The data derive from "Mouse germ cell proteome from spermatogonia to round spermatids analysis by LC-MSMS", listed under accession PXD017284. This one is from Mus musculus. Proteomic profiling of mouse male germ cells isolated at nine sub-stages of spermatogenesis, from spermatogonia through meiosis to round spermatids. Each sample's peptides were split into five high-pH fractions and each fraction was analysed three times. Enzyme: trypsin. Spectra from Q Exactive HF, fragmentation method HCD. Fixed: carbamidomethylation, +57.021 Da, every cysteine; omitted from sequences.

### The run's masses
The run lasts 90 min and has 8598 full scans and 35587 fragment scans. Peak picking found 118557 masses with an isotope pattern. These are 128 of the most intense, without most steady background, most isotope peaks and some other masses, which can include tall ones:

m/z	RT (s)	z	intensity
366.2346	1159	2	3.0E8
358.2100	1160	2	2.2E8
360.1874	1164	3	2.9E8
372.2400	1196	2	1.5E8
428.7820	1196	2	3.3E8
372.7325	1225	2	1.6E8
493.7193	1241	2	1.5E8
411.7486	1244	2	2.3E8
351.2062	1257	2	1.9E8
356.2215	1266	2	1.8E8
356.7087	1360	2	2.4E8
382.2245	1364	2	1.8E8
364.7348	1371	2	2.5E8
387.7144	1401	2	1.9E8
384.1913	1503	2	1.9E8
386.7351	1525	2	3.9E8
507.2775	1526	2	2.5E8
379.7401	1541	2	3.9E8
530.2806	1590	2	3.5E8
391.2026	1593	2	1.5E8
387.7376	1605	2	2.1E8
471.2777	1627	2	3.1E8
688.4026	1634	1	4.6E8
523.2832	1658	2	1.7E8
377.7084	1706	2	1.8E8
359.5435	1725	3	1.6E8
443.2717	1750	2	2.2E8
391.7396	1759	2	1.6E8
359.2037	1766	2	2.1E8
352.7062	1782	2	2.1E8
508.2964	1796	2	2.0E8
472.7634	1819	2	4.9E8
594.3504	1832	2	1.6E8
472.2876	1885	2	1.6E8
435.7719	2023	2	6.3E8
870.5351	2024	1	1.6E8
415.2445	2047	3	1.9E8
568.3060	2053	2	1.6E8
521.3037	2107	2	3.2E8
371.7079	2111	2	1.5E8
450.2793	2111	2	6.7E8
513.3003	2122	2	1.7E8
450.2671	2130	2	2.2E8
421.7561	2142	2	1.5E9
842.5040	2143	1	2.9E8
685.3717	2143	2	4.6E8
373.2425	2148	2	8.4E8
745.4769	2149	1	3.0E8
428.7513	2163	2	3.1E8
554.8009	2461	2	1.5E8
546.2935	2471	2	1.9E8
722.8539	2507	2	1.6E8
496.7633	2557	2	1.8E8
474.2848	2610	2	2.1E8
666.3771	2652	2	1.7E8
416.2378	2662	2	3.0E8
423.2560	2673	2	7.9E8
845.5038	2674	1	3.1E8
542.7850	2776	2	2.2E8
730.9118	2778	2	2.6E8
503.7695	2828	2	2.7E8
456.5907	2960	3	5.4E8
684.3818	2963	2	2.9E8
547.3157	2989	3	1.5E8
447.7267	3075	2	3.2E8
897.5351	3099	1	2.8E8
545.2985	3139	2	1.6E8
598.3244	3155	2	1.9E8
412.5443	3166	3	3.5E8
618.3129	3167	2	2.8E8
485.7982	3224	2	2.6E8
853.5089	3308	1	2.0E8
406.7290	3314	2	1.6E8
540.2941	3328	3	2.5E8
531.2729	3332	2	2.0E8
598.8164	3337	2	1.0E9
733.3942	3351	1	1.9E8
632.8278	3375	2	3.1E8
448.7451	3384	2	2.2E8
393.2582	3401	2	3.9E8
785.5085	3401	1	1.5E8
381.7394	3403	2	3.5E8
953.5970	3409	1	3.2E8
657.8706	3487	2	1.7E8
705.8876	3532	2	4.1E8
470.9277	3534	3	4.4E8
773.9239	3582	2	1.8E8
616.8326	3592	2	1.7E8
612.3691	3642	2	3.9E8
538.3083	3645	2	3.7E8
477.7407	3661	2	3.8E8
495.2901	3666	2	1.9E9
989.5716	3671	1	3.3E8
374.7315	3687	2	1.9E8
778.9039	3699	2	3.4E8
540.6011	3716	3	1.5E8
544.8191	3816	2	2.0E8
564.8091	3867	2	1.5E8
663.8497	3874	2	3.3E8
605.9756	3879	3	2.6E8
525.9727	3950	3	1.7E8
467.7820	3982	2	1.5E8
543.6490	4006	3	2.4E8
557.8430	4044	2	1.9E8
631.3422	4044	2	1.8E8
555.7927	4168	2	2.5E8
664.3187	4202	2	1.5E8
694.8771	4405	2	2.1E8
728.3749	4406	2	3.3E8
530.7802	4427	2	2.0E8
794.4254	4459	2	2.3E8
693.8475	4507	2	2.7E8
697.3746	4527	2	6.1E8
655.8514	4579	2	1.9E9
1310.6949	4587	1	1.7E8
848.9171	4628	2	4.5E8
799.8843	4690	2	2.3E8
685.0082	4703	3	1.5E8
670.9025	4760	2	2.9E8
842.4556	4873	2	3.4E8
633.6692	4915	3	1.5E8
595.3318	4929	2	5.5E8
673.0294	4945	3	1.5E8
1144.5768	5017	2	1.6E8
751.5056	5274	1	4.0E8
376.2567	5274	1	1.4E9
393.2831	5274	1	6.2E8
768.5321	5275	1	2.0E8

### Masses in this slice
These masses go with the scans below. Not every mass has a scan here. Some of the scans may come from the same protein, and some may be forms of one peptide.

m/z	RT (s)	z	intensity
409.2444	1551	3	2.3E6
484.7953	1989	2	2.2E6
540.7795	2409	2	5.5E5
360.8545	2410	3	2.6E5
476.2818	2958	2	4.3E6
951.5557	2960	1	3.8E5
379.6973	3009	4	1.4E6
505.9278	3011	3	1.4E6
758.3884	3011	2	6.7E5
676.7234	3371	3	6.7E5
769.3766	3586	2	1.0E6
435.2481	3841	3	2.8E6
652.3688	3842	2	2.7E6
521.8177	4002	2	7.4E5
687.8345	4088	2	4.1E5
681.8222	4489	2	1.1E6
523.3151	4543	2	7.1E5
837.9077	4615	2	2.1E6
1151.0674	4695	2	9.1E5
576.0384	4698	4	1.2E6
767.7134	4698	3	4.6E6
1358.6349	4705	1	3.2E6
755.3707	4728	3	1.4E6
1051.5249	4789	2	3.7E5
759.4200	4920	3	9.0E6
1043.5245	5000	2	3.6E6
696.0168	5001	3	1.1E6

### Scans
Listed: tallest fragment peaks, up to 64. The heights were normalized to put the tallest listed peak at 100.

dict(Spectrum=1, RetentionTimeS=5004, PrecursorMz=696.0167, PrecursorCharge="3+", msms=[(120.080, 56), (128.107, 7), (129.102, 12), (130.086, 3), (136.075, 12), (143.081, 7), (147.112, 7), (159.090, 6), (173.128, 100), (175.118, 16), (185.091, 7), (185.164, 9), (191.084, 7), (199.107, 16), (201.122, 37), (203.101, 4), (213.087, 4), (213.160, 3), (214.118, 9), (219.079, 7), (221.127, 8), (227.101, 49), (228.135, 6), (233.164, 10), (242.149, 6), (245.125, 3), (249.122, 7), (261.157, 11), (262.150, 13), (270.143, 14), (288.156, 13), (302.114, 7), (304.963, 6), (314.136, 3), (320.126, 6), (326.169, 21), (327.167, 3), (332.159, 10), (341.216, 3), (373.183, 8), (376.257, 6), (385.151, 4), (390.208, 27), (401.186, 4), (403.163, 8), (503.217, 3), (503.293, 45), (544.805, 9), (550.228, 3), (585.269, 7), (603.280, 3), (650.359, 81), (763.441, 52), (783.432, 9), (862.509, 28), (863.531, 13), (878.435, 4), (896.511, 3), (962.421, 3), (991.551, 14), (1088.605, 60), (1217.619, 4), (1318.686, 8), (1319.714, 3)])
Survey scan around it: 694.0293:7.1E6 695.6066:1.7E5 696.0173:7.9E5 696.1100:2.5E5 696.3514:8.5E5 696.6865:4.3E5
Annotated peaks:
173.128 → a2
650.359 → y5
1088.605 → y9
120.080 → imm(F)
763.441 → y6
227.101 → int(EP)
503.293 → y4
201.122 → b2
862.509 → y7
390.208 → y3
326.169 → int(PEV)
175.118 → y1
199.107 → int(EP-CO)
991.551 → y8
270.143 → b3-H2O
262.150 → y2
288.156 → b3
261.157 → int(LF)
233.164 → int(LF-CO)
544.805 → y9^2+
185.164 → int(VL-CO)
221.127 → int(TF-CO)
373.183 → y3-NH3
1318.686 → y11
219.079 → int(SM)
191.084 → int(SM-CO)
185.091 → int(TT-H2O)
302.114 → int(SMT-H2O)
249.122 → int(TF)
242.149 → int(LQ)
320.126 → int(SMT)
203.101 → int(TT)
401.186 → b4-H2O
213.160 → int(VL)
603.280 → b6-H2O
245.125 → y2-NH3
Proposed sequence: SISMTTFTEPEVLFLQSR
Confidence in the match: high, 99%
From: Arf-GAP domain and FG repeat-containing protein 2 (Agfg2, Q80WC7)

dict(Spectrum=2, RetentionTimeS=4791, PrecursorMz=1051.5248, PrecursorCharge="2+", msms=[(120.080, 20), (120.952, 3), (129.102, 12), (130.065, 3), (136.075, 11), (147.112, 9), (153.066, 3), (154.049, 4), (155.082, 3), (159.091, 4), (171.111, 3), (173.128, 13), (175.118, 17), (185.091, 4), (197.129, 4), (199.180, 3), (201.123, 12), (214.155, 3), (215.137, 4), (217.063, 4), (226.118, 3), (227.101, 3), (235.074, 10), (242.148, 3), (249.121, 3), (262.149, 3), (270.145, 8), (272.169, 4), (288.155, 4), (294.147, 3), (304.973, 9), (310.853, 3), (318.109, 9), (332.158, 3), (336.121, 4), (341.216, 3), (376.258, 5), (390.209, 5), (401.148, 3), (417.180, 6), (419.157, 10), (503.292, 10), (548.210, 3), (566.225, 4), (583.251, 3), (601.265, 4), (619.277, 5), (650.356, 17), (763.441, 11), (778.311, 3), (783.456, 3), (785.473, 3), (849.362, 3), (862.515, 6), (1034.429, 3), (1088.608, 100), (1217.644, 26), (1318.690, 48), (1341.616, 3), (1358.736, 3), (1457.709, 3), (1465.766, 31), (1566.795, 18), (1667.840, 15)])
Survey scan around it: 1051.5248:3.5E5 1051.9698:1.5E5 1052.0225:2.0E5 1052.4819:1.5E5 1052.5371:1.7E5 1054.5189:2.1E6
Against scan 1, the neutral mass is about 16.01 Da heavier. Shared peaks include that scan's y2, y3, y4, y5, y6, y7, y9 and y11.
Annotated peaks:
1088.608 → y9
1318.690 → y11
1465.766 → y12
1217.644 → y10
120.080 → imm(F)
1566.795 → y13
175.118 → y1
650.356 → y5
1667.840 → y14
173.128 → a2
201.123 → b2
763.441 → y6
235.074 → int(SM[Oxidation])
503.292 → y4
318.109 → int(SM[Oxidation]T-H2O)
270.145 → b3-H2O
417.180 → b4-H2O
862.515 → y7
390.209 → y3
619.277 → b6-H2O
336.121 → int(SM[Oxidation]T)
217.063 → int(SM[Oxidation]-H2O)
288.155 → b3
242.148 → int(LQ)
249.121 → int(TF)
262.149 → y2
214.155 → int(LQ-CO)
227.101 → int(EP)
Proposed sequence: SISM[Oxidation]TTFTEPEVLFLQSR
Confidence in the match: high, 99%
From: Arf-GAP domain and FG repeat-containing protein 2 (Agfg2, Q80WC7)

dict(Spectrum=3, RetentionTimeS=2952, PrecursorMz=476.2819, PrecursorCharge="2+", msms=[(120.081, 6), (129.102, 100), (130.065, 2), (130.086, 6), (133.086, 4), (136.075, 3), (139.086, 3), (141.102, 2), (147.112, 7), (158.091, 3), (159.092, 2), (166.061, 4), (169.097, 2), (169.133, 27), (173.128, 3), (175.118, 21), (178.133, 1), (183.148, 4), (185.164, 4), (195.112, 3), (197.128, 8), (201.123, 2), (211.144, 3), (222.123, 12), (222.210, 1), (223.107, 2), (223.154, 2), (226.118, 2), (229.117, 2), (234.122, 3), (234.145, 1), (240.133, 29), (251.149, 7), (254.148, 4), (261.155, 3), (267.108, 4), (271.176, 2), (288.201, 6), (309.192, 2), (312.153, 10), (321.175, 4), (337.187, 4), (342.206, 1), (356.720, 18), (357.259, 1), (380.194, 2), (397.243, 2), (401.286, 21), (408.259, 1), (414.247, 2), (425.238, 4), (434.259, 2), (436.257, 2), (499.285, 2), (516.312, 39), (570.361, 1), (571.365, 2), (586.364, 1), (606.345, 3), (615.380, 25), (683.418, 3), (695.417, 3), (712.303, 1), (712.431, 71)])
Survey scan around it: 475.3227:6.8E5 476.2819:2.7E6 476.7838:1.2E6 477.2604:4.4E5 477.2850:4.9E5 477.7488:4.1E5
Annotated peaks:
712.431 → y6
516.312 → y4
240.133 → b2
169.133 → int(PV-CO)
615.380 → y5
175.118 → y1
401.286 → y3
356.720 → y6^2+
222.123 → b2-H2O
312.153 → int(PVD)
197.128 → int(PV)
288.201 → y2
425.238 → int(PVDL)
337.187 → b3
158.091 → y1-NH3
271.176 → y2-NH3
309.192 → a3
223.107 → b2-NH3
436.257 → b4
201.123 → int(DL-CO)
499.285 → y4-NH3
229.117 → int(DL)
408.259 → a4
Proposed sequence: [Gln->pyro-Glu]-QKPVDLLR
Confidence in the match: high, 99%
From: 1-phosphatidylinositol 4,5-bisphosphate phosphodiesterase gamma-2 (Plcg2, Q8CIH5)

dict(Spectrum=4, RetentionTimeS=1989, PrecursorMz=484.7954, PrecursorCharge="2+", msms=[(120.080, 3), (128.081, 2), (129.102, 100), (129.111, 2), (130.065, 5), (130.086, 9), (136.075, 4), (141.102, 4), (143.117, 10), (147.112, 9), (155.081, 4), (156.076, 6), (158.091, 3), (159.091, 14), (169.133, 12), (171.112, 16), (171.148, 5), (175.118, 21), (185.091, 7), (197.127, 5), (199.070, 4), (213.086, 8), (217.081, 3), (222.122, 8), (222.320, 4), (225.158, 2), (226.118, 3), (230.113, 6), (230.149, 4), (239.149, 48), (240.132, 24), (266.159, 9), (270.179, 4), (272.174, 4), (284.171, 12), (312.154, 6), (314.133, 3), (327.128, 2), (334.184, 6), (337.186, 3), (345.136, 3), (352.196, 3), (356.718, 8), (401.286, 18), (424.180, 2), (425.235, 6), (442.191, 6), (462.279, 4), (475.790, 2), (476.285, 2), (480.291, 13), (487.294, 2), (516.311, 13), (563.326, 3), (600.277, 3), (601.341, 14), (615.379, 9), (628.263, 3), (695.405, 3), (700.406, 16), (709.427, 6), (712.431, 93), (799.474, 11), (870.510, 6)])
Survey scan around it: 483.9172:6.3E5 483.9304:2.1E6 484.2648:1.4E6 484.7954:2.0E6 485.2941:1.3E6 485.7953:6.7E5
Relative to scan 3, this peptide measures about 17.03 Da heavier. Recurring here: that scan's y1, y3, y4, y5, y6 and y6^2+.
Annotated peaks:
712.431 → y6
239.149 → b2-H2O
240.132 → b2-NH3
175.118 → y1
401.286 → y3
516.311 → y4
615.379 → y5
356.718 → y6^2+
425.235 → int(PVDL)
312.154 → int(PVD)
695.405 → y6-NH3
337.186 → b3-NH3
158.091 → y1-NH3
475.790 → p-H2O^2+
129.111 → imm(R)
476.285 → p-NH3^2+
Proposed sequence: QKPVDLLR
Confidence in the match: high, 98%
From: 1-phosphatidylinositol 4,5-bisphosphate phosphodiesterase gamma-2 (Plcg2, Q8CIH5)
Probable second peptide in the scan: VAVVNQIAR (2+), giving b2 171.112, b3 270.179, y4 487.294, y5 601.341, y6 700.406, y7 799.474, y8 870.510

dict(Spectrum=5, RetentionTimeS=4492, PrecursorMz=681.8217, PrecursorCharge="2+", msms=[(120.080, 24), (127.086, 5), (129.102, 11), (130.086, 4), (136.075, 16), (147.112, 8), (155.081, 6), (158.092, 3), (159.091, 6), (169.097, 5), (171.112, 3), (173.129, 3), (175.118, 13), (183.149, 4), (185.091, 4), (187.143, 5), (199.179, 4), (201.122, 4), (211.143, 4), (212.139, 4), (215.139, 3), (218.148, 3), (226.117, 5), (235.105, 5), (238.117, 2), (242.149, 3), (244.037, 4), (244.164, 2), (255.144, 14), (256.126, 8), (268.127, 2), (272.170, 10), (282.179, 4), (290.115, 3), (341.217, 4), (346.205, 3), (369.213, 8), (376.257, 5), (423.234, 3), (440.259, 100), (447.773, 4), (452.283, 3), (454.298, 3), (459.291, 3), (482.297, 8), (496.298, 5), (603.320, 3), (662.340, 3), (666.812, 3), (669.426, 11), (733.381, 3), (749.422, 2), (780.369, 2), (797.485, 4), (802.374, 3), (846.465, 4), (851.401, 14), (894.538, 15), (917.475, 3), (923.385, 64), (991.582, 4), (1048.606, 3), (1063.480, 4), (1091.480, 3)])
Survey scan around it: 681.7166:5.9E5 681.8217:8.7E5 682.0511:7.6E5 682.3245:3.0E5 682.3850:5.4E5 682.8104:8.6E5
Annotated peaks:
255.144 → y2-NH3
175.118 → y1
272.170 → y2
226.117 → b3
1063.480 → a10
158.092 → y1-NH3
802.374 → y6
1091.480 → b10
Proposed sequence: AGPPHTCPLCPR
Confidence in the match: low, 55%
Alternative assignments: none of these, low, 45%
From: Zinc finger protein 580 (Znf580, Q9DB38), if the peptide is right

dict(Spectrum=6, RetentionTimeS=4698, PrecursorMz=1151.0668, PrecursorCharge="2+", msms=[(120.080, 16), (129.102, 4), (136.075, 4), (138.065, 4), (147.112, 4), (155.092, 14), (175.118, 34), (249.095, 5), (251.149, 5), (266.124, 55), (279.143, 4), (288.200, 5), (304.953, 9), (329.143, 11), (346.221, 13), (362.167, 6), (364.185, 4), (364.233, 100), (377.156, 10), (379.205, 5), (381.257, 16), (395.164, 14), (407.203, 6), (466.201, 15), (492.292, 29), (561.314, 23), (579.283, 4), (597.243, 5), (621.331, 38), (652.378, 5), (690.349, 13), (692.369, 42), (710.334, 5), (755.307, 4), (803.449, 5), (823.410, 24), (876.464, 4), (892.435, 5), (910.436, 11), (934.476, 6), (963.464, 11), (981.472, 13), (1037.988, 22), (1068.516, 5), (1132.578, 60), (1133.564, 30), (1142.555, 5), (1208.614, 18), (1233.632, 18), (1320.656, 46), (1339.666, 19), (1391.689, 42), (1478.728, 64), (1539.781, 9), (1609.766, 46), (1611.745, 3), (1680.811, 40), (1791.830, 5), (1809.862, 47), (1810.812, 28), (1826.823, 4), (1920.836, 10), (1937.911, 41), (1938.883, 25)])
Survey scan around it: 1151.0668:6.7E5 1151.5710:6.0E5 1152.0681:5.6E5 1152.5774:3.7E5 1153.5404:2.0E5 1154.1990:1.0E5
Annotated peaks:
364.233 → b3
1478.728 → y13
1132.578 → y9
266.124 → int(HQ)
1809.862 → y16
1320.656 → y11
1609.766 → y14
692.369 → b6
1391.689 → y12
1937.911 → y17
1680.811 → y15
621.331 → b5
175.118 → y1
492.292 → b4
1810.812 → b17-NH3
823.410 → b7
561.314 → y4
1037.988 → y18^2+
1233.632 → y10
466.201 → int(HQEA)
395.164 → int(HQE)
690.349 → y5
346.221 → b3-H2O
981.472 → b9
963.464 → b9-H2O
329.143 → int(QEA)
910.436 → b8
377.156 → int(HQE-H2O)
934.476 → y7
288.200 → y2
1142.555 → p-NH3^2+
803.449 → y6
892.435 → b8-H2O
251.149 → int(LH)
379.205 → int(LHQ)
1791.830 → y16-H2O
1068.516 → b10
Proposed sequence: ILHQEAMSASTPTMIESWLR
Confidence in the match: high, 99%
From: 1-phosphatidylinositol 4,5-bisphosphate phosphodiesterase gamma-2 (Plcg2, Q8CIH5)

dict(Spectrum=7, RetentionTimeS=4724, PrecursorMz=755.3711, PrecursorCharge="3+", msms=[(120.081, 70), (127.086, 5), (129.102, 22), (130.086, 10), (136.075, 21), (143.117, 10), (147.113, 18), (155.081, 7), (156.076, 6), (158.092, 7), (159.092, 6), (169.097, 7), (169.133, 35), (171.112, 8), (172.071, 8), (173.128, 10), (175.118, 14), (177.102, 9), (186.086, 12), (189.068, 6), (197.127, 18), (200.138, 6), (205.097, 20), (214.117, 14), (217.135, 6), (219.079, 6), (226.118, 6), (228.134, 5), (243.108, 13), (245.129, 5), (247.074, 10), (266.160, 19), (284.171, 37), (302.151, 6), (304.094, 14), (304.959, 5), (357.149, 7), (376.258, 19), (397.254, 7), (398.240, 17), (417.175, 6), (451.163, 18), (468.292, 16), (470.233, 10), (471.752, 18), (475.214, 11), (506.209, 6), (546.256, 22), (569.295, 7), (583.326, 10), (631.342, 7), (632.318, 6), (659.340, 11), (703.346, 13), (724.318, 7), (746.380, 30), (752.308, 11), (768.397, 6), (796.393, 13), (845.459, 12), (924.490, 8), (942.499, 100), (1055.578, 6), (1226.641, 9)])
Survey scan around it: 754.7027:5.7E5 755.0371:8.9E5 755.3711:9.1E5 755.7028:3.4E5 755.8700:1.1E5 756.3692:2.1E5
Annotated peaks:
942.499 → y8
120.081 → imm(F)
284.171 → y2
169.133 → int(PV-CO)
746.380 → y6
129.102 → y1-H2O
546.256 → int(PVYDA)
136.075 → imm(Y)
205.097 → b2
266.160 → y2-H2O
451.163 → b4
197.127 → int(PV)
147.113 → y1
471.752 → y8^2+
398.240 → int(IVNA)
468.292 → y4
214.117 → int(VN)
304.094 → int(GMD)
243.108 → int(NAG)
186.086 → int(NA)
659.340 → int(PVYDAI)
475.214 → int(PVYD)
752.308 → b7
247.074 → int(MD)
143.117 → int(GI-CO)
130.086 → y1-NH3
1226.641 → y11
177.102 → a2
171.112 → int(GI)
172.071 → int(GN)
924.490 → y8-H2O
724.318 → a7
357.149 → int(NAGN)
397.254 → y3
158.092 → int(NA-CO)
417.175 → int(DMGI)
200.138 → int(NL-CO)
189.068 → int(GM)
219.079 → int(MD-CO)
1055.578 → y9
302.151 → int(MGI)
228.134 → int(NL)
Proposed sequence: FGMDMGIVNAGNLPVYDAIHK via the M+2 peak
Confidence in the match: high, 99%
From: Methionine synthase (Mtr, A6H5Y3)

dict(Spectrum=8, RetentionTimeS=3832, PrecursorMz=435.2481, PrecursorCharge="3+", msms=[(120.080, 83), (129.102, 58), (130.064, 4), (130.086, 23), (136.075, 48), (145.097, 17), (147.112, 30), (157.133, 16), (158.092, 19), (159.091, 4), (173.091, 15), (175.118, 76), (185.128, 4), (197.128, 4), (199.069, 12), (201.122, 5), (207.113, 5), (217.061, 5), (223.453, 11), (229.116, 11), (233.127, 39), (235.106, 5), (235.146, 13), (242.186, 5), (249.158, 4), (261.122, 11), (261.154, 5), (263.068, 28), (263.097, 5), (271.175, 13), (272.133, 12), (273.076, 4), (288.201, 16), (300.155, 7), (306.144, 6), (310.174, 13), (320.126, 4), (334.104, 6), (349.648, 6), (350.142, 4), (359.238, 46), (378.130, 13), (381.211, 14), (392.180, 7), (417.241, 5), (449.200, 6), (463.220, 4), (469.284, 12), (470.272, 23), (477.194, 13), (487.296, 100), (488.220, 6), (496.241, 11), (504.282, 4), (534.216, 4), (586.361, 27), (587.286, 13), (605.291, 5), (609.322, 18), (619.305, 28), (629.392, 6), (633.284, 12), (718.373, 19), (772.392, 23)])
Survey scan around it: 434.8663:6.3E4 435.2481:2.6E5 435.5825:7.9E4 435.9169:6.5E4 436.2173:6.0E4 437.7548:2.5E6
Annotated peaks:
487.296 → y4
120.080 → imm(F)
175.118 → y1
359.238 → y3
619.305 → b5
586.361 → y5
470.272 → y4-NH3
158.092 → y1-NH3
718.373 → b6
157.133 → int(AI-CO)
288.201 → y2
271.175 → y2-NH3
378.130 → int(FDD)
477.194 → int(FDDV)
469.284 → y4-H2O
242.186 → b2
504.282 → b4
185.128 → int(AI)
Proposed sequence: IKFDDVVQAIR
Confidence in the match: high, 99%
From: 1-phosphatidylinositol 4,5-bisphosphate phosphodiesterase gamma-2 (Plcg2, Q8CIH5)

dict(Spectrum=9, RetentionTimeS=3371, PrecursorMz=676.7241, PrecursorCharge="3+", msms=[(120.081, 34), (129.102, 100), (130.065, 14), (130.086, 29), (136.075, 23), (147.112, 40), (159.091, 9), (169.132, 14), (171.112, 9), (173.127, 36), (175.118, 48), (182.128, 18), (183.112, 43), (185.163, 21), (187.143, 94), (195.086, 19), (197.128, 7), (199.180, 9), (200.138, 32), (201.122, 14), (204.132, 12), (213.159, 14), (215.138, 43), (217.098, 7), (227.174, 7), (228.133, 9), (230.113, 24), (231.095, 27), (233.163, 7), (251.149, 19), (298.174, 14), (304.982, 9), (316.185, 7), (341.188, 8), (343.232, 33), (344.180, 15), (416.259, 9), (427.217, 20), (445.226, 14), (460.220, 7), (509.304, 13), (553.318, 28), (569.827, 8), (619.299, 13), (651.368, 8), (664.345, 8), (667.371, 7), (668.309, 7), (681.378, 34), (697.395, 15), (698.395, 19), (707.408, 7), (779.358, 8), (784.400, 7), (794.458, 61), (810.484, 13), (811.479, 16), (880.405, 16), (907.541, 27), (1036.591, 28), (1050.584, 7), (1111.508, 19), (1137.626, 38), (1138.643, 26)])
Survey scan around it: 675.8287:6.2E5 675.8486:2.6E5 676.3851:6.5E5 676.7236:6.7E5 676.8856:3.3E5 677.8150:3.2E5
Annotated peaks:
129.102 → y1-H2O
147.112 → y1
343.232 → y3
200.138 → a2
130.086 → y1-NH3
228.133 → b2
1050.584 → y9
707.408 → y12^2+
Proposed sequence: QVSSLVLHIEEAHKLPVK via the M+1 peak
Confidence in the match: low, 40%
Alternative assignments: none of these, low, 60%
From: Ras GTPase-activating protein 1 (Rasa1, E9PYG6), if the peptide is right

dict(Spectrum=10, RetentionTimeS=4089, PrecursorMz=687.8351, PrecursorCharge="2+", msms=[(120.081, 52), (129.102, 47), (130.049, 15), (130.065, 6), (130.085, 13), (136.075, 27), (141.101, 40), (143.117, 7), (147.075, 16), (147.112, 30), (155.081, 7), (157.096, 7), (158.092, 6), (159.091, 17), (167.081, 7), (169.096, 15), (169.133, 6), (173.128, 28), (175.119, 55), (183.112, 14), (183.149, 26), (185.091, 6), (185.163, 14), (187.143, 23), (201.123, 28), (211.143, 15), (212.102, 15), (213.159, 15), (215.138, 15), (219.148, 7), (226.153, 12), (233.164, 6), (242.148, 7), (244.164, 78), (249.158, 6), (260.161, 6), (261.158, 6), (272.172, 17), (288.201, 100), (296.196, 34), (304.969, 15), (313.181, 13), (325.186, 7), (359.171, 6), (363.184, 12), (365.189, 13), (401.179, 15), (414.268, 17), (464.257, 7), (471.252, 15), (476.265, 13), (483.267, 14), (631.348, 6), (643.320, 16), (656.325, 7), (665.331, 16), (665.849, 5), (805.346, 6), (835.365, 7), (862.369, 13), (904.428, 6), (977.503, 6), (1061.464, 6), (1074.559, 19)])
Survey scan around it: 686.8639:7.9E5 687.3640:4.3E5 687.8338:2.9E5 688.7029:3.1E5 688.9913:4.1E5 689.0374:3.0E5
Annotated peaks: none made
Proposed sequence: no peptide assigned

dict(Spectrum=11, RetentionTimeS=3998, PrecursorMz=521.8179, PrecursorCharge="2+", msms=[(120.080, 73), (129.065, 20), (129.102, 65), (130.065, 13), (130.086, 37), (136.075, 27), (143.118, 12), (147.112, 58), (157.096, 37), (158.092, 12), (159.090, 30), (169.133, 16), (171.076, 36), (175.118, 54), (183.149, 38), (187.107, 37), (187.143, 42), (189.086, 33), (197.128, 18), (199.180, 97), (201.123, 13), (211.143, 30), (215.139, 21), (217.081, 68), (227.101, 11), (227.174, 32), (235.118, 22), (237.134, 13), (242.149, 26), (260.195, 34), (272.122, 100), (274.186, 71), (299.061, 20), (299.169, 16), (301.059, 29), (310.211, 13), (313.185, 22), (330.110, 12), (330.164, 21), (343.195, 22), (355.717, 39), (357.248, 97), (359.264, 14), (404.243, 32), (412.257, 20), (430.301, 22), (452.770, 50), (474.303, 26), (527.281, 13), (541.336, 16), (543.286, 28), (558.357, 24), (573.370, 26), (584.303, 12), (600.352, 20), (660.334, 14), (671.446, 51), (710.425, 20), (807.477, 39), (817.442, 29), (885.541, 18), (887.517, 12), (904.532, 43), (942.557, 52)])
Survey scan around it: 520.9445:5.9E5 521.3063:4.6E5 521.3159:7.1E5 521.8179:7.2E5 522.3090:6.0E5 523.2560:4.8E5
Annotated peaks:
272.122 → b3
129.102 → a2
147.112 → y1
942.557 → y9
671.446 → y6
130.086 → y1-NH3
157.096 → b2
260.195 → y2
558.357 → y5
313.185 → int(LQA)
430.301 → y4
412.257 → int(VLQA)
885.541 → y8
541.336 → y5-NH3
299.169 → int(QAV)
359.264 → y3
Proposed sequence: VGDVLQAVLK via the M+1 peak
Confidence in the match: high, 99%
From: A kinase anchor protein 11 (Akap11, E9Q777)

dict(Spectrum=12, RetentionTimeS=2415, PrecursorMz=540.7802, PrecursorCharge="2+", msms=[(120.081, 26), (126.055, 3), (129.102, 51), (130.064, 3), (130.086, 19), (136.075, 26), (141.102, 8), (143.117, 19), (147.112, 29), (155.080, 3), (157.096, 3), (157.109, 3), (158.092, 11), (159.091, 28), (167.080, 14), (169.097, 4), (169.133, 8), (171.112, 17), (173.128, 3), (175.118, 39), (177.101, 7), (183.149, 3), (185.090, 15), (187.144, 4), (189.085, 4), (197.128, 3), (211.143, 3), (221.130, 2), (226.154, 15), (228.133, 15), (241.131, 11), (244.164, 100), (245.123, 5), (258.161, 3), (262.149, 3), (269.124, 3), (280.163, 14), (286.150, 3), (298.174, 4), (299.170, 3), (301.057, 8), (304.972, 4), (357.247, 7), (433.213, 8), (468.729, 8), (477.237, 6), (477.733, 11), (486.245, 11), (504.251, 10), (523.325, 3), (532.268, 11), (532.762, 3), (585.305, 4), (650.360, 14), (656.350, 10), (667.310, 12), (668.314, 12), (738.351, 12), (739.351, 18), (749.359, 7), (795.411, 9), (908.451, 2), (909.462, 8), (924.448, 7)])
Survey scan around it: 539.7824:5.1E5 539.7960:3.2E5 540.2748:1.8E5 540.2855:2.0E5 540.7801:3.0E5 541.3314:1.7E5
Annotated peaks:
175.118 → y1
159.091 → imm(W)
136.075 → imm(Y)
532.268 → p-NH3^2+
158.092 → y1-NH3
656.350 → b5
795.411 → y6
924.448 → y7
245.123 → y2-NH3
585.305 → b4
258.161 → a2
157.109 → y1-H2O
286.150 → b2
269.124 → b2-NH3
262.149 → y2
Proposed sequence: RELWAYSR
Confidence in the match: high, 99%
From: Methionine synthase (Mtr, A6H5Y3)

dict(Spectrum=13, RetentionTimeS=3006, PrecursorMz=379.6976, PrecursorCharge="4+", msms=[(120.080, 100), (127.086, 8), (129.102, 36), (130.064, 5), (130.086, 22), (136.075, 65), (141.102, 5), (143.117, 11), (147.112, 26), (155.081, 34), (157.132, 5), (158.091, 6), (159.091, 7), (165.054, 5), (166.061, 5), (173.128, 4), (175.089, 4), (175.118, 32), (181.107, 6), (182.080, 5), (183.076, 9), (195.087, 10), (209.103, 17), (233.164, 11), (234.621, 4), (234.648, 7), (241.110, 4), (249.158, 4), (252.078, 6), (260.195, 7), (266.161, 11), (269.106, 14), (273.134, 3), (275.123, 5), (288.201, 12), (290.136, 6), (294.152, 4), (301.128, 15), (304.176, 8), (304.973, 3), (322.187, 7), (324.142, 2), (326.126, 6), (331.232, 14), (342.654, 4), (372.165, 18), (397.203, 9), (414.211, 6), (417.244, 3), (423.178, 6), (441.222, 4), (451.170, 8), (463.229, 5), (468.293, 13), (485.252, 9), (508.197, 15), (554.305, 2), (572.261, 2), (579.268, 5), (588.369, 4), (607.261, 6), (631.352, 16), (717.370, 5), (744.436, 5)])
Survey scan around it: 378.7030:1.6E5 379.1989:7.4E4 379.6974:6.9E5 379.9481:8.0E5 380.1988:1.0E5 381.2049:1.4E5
Annotated peaks:
120.080 → imm(F)
136.075 → imm(Y)
129.102 → y1-H2O
147.112 → y1
130.086 → y1-NH3
372.165 → int(YHA)
209.103 → int(HA)
631.352 → y5
301.128 → int(YH)
508.197 → b5-H2O
269.106 → int(MH)
331.232 → y3
468.293 → y4
195.087 → int(HG)
183.076 → b2-H2O
451.170 → b4-H2O
322.187 → int(HAI)
234.648 → y4^2+
260.195 → y2
607.261 → b6-H2O
326.126 → int(MHG)
414.211 → int(LYH)
181.107 → int(HA-CO)
744.436 → y6
294.152 → int(HGV)
441.222 → int(HGVF)
241.110 → int(MH-CO)
417.244 → int(GVFL)
273.134 → int(YH-CO)
Proposed sequence: EAMHGVFLYHAIK
Confidence in the match: high, 99%
From: Methionine synthase (Mtr, A6H5Y3)

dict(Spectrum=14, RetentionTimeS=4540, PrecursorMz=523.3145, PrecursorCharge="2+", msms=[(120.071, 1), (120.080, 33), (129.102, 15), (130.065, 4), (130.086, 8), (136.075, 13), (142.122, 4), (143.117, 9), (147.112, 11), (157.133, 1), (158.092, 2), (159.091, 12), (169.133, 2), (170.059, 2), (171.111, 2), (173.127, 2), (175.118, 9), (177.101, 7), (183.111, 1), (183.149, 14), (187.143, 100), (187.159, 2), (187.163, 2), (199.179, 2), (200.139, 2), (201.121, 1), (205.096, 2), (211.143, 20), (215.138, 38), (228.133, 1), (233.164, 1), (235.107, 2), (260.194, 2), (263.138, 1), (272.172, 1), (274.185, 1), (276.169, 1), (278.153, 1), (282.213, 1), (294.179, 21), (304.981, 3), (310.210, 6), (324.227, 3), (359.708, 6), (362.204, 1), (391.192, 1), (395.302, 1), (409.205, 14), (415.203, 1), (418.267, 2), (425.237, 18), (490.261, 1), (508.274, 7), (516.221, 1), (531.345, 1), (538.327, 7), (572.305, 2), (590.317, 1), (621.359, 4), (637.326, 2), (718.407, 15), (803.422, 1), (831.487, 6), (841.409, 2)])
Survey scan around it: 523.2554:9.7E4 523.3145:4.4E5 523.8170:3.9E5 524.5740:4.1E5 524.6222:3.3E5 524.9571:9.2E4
Annotated peaks:
187.143 → a2
215.138 → b2
120.080 → imm(F)
294.179 → y2
211.143 → int(LP)
425.237 → int(PLVN[Deamidated])
718.407 → y6
129.102 → y1-H2O
409.205 → y3
183.149 → int(LP-CO)
147.112 → y1
130.086 → y1-NH3
508.274 → y4
831.487 → y7
310.210 → b3-H2O
359.708 → y6^2+
621.359 → y5
324.227 → int(ILP)
572.305 → int(PLVN[Deamidated]F)
490.261 → y4-H2O
391.192 → y3-H2O
276.169 → y2-H2O
Proposed sequence: TILPLVN[Deamidated]FK
Confidence in the match: high, 99%
From: 1-phosphatidylinositol 4,5-bisphosphate phosphodiesterase gamma-2 (Plcg2, Q8CIH5)

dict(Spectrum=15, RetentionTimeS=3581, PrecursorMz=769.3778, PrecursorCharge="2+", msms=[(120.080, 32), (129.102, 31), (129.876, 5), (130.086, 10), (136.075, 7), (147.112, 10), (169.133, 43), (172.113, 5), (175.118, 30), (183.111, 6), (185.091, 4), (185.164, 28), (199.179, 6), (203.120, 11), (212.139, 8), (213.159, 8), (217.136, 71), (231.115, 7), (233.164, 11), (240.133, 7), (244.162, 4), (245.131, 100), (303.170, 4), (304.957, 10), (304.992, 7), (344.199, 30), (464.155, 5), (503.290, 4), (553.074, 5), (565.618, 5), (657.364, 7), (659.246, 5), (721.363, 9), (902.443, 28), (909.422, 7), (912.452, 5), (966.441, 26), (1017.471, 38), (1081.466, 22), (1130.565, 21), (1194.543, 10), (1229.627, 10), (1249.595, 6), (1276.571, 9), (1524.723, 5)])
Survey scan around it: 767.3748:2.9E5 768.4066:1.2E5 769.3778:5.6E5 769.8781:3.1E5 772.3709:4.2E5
Annotated peaks:
245.131 → b2
217.136 → a2
1017.471 → y10-CH4SO
344.199 → b3
175.118 → y1
902.443 → y9-CH4SO
185.164 → int(VL-CO)
966.441 → y9
1081.466 → y10
203.120 → int(MV-CO)
1194.543 → y11
1229.627 → y12-CH4SO
721.363 → y6
213.159 → int(VL)
657.364 → y6-CH4SO
909.422 → y8
231.115 → int(MV)
Proposed sequence: IMVLDGGMGTM[Oxidation]IQR
Confidence in the match: fairly high, 95%
From: Methionine synthase (Mtr, A6H5Y3)

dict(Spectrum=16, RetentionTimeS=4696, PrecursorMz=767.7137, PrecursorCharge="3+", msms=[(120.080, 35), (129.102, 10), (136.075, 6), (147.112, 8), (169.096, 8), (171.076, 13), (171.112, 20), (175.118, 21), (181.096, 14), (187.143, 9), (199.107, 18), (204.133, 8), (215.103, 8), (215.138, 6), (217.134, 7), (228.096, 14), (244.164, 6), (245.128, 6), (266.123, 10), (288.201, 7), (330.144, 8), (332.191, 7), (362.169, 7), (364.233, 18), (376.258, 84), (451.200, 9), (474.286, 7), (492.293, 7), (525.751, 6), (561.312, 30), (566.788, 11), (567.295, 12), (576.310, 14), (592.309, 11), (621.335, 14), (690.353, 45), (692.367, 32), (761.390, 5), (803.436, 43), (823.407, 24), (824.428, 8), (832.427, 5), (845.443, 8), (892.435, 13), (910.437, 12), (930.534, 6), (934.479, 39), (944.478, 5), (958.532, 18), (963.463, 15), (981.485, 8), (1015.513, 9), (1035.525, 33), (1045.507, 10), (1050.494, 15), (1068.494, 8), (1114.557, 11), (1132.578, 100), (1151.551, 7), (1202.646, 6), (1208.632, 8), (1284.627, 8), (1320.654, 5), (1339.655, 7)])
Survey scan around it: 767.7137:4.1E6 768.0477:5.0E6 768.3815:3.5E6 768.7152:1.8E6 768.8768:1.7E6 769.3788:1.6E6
The same neutral mass as scan 6, at another charge and at about the same time. Shared peaks include scan 6's y1, y2, y4, y5, y6, y7, y9 and y11.
Annotated peaks:
1132.578 → y9
690.353 → y5
803.436 → y6
934.479 → y7
1035.525 → y8
692.367 → b6
561.312 → y4
823.407 → b7
175.118 → y1
171.112 → int(TP-CO)
199.107 → int(TP)
364.233 → b3
963.463 → b9-H2O
1050.494 → b10-H2O
181.096 → int(TP-H2O)
621.335 → b5
892.435 → b8-H2O
910.437 → b8
567.295 → y9^2+ isotope
566.788 → y9^2+
1114.557 → y9-H2O
266.123 → int(HQ)
330.144 → int(PTM)
981.485 → b9
492.293 → b4
474.286 → y3
288.201 → y2
1151.551 → b11-H2O
525.751 → b10-H2O^2+
1320.654 → y11
Proposed sequence: ILHQEAMSASTPTMIESWLR
Confidence in the match: high, 99%
From: 1-phosphatidylinositol 4,5-bisphosphate phosphodiesterase gamma-2 (Plcg2, Q8CIH5)

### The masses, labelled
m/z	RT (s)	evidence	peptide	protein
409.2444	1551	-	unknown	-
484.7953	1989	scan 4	QKPVDLLR	Plcg2
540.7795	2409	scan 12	RELWAYSR	Mtr
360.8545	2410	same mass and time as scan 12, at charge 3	RELWAYSR	Mtr
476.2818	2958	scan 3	[Gln->pyro-Glu]-QKPVDLLR	Plcg2
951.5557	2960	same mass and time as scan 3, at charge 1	[Gln->pyro-Glu]-QKPVDLLR	Plcg2
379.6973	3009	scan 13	EAMHGVFLYHAIK	Mtr
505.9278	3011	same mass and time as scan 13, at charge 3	EAMHGVFLYHAIK	Mtr
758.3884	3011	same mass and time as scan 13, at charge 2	EAMHGVFLYHAIK	Mtr
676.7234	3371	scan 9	QVSSLVLHIEEAHKLPVK via the M+1 peak (only a guess)	Rasa1, if the peptide is right
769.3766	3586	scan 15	IMVLDGGMGTM[Oxidation]IQR	Mtr
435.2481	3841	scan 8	IKFDDVVQAIR	Plcg2
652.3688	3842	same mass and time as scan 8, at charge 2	IKFDDVVQAIR	Plcg2
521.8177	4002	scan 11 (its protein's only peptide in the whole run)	VGDVLQAVLK via the M+1 peak	Akap11 (rests on one peptide)
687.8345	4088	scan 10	unknown	-
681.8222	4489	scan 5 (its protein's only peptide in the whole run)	AGPPHTCPLCPR (uncertain)	Znf580, if the peptide is right (rests on one peptide)
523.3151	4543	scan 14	TILPLVN[Deamidated]FK	Plcg2
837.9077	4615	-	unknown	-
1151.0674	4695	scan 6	ILHQEAMSASTPTMIESWLR	Plcg2
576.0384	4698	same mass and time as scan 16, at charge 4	ILHQEAMSASTPTMIESWLR	Plcg2
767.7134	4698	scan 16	ILHQEAMSASTPTMIESWLR	Plcg2
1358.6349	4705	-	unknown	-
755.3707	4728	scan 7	FGMDMGIVNAGNLPVYDAIHK via the M+2 peak	Mtr
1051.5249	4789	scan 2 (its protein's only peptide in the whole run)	SISM[Oxidation]TTFTEPEVLFLQSR	Agfg2 (rests on one peptide)
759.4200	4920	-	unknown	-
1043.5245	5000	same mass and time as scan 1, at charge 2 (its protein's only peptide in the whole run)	SISMTTFTEPEVLFLQSR	Agfg2 (rests on one peptide)
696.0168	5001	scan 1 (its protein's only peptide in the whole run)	SISMTTFTEPEVLFLQSR	Agfg2 (rests on one peptide)

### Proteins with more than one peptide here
- Scans 3, 4, 6, 8, 14 and 16: 4 peptides of 1-phosphatidylinositol 4,5-bisphosphate phosphodiesterase gamma-2 (Plcg2, Q8CIH5). These scans cover residues 128-147, 168-176, 380-390 and 969-976 of its 1265 residues.
- Scans 7, 12, 13 and 15: 4 peptides of Methionine synthase (Mtr, A6H5Y3). These scans cover residues 17-30, 580-613 and 1135-1142 of its 1253 residues.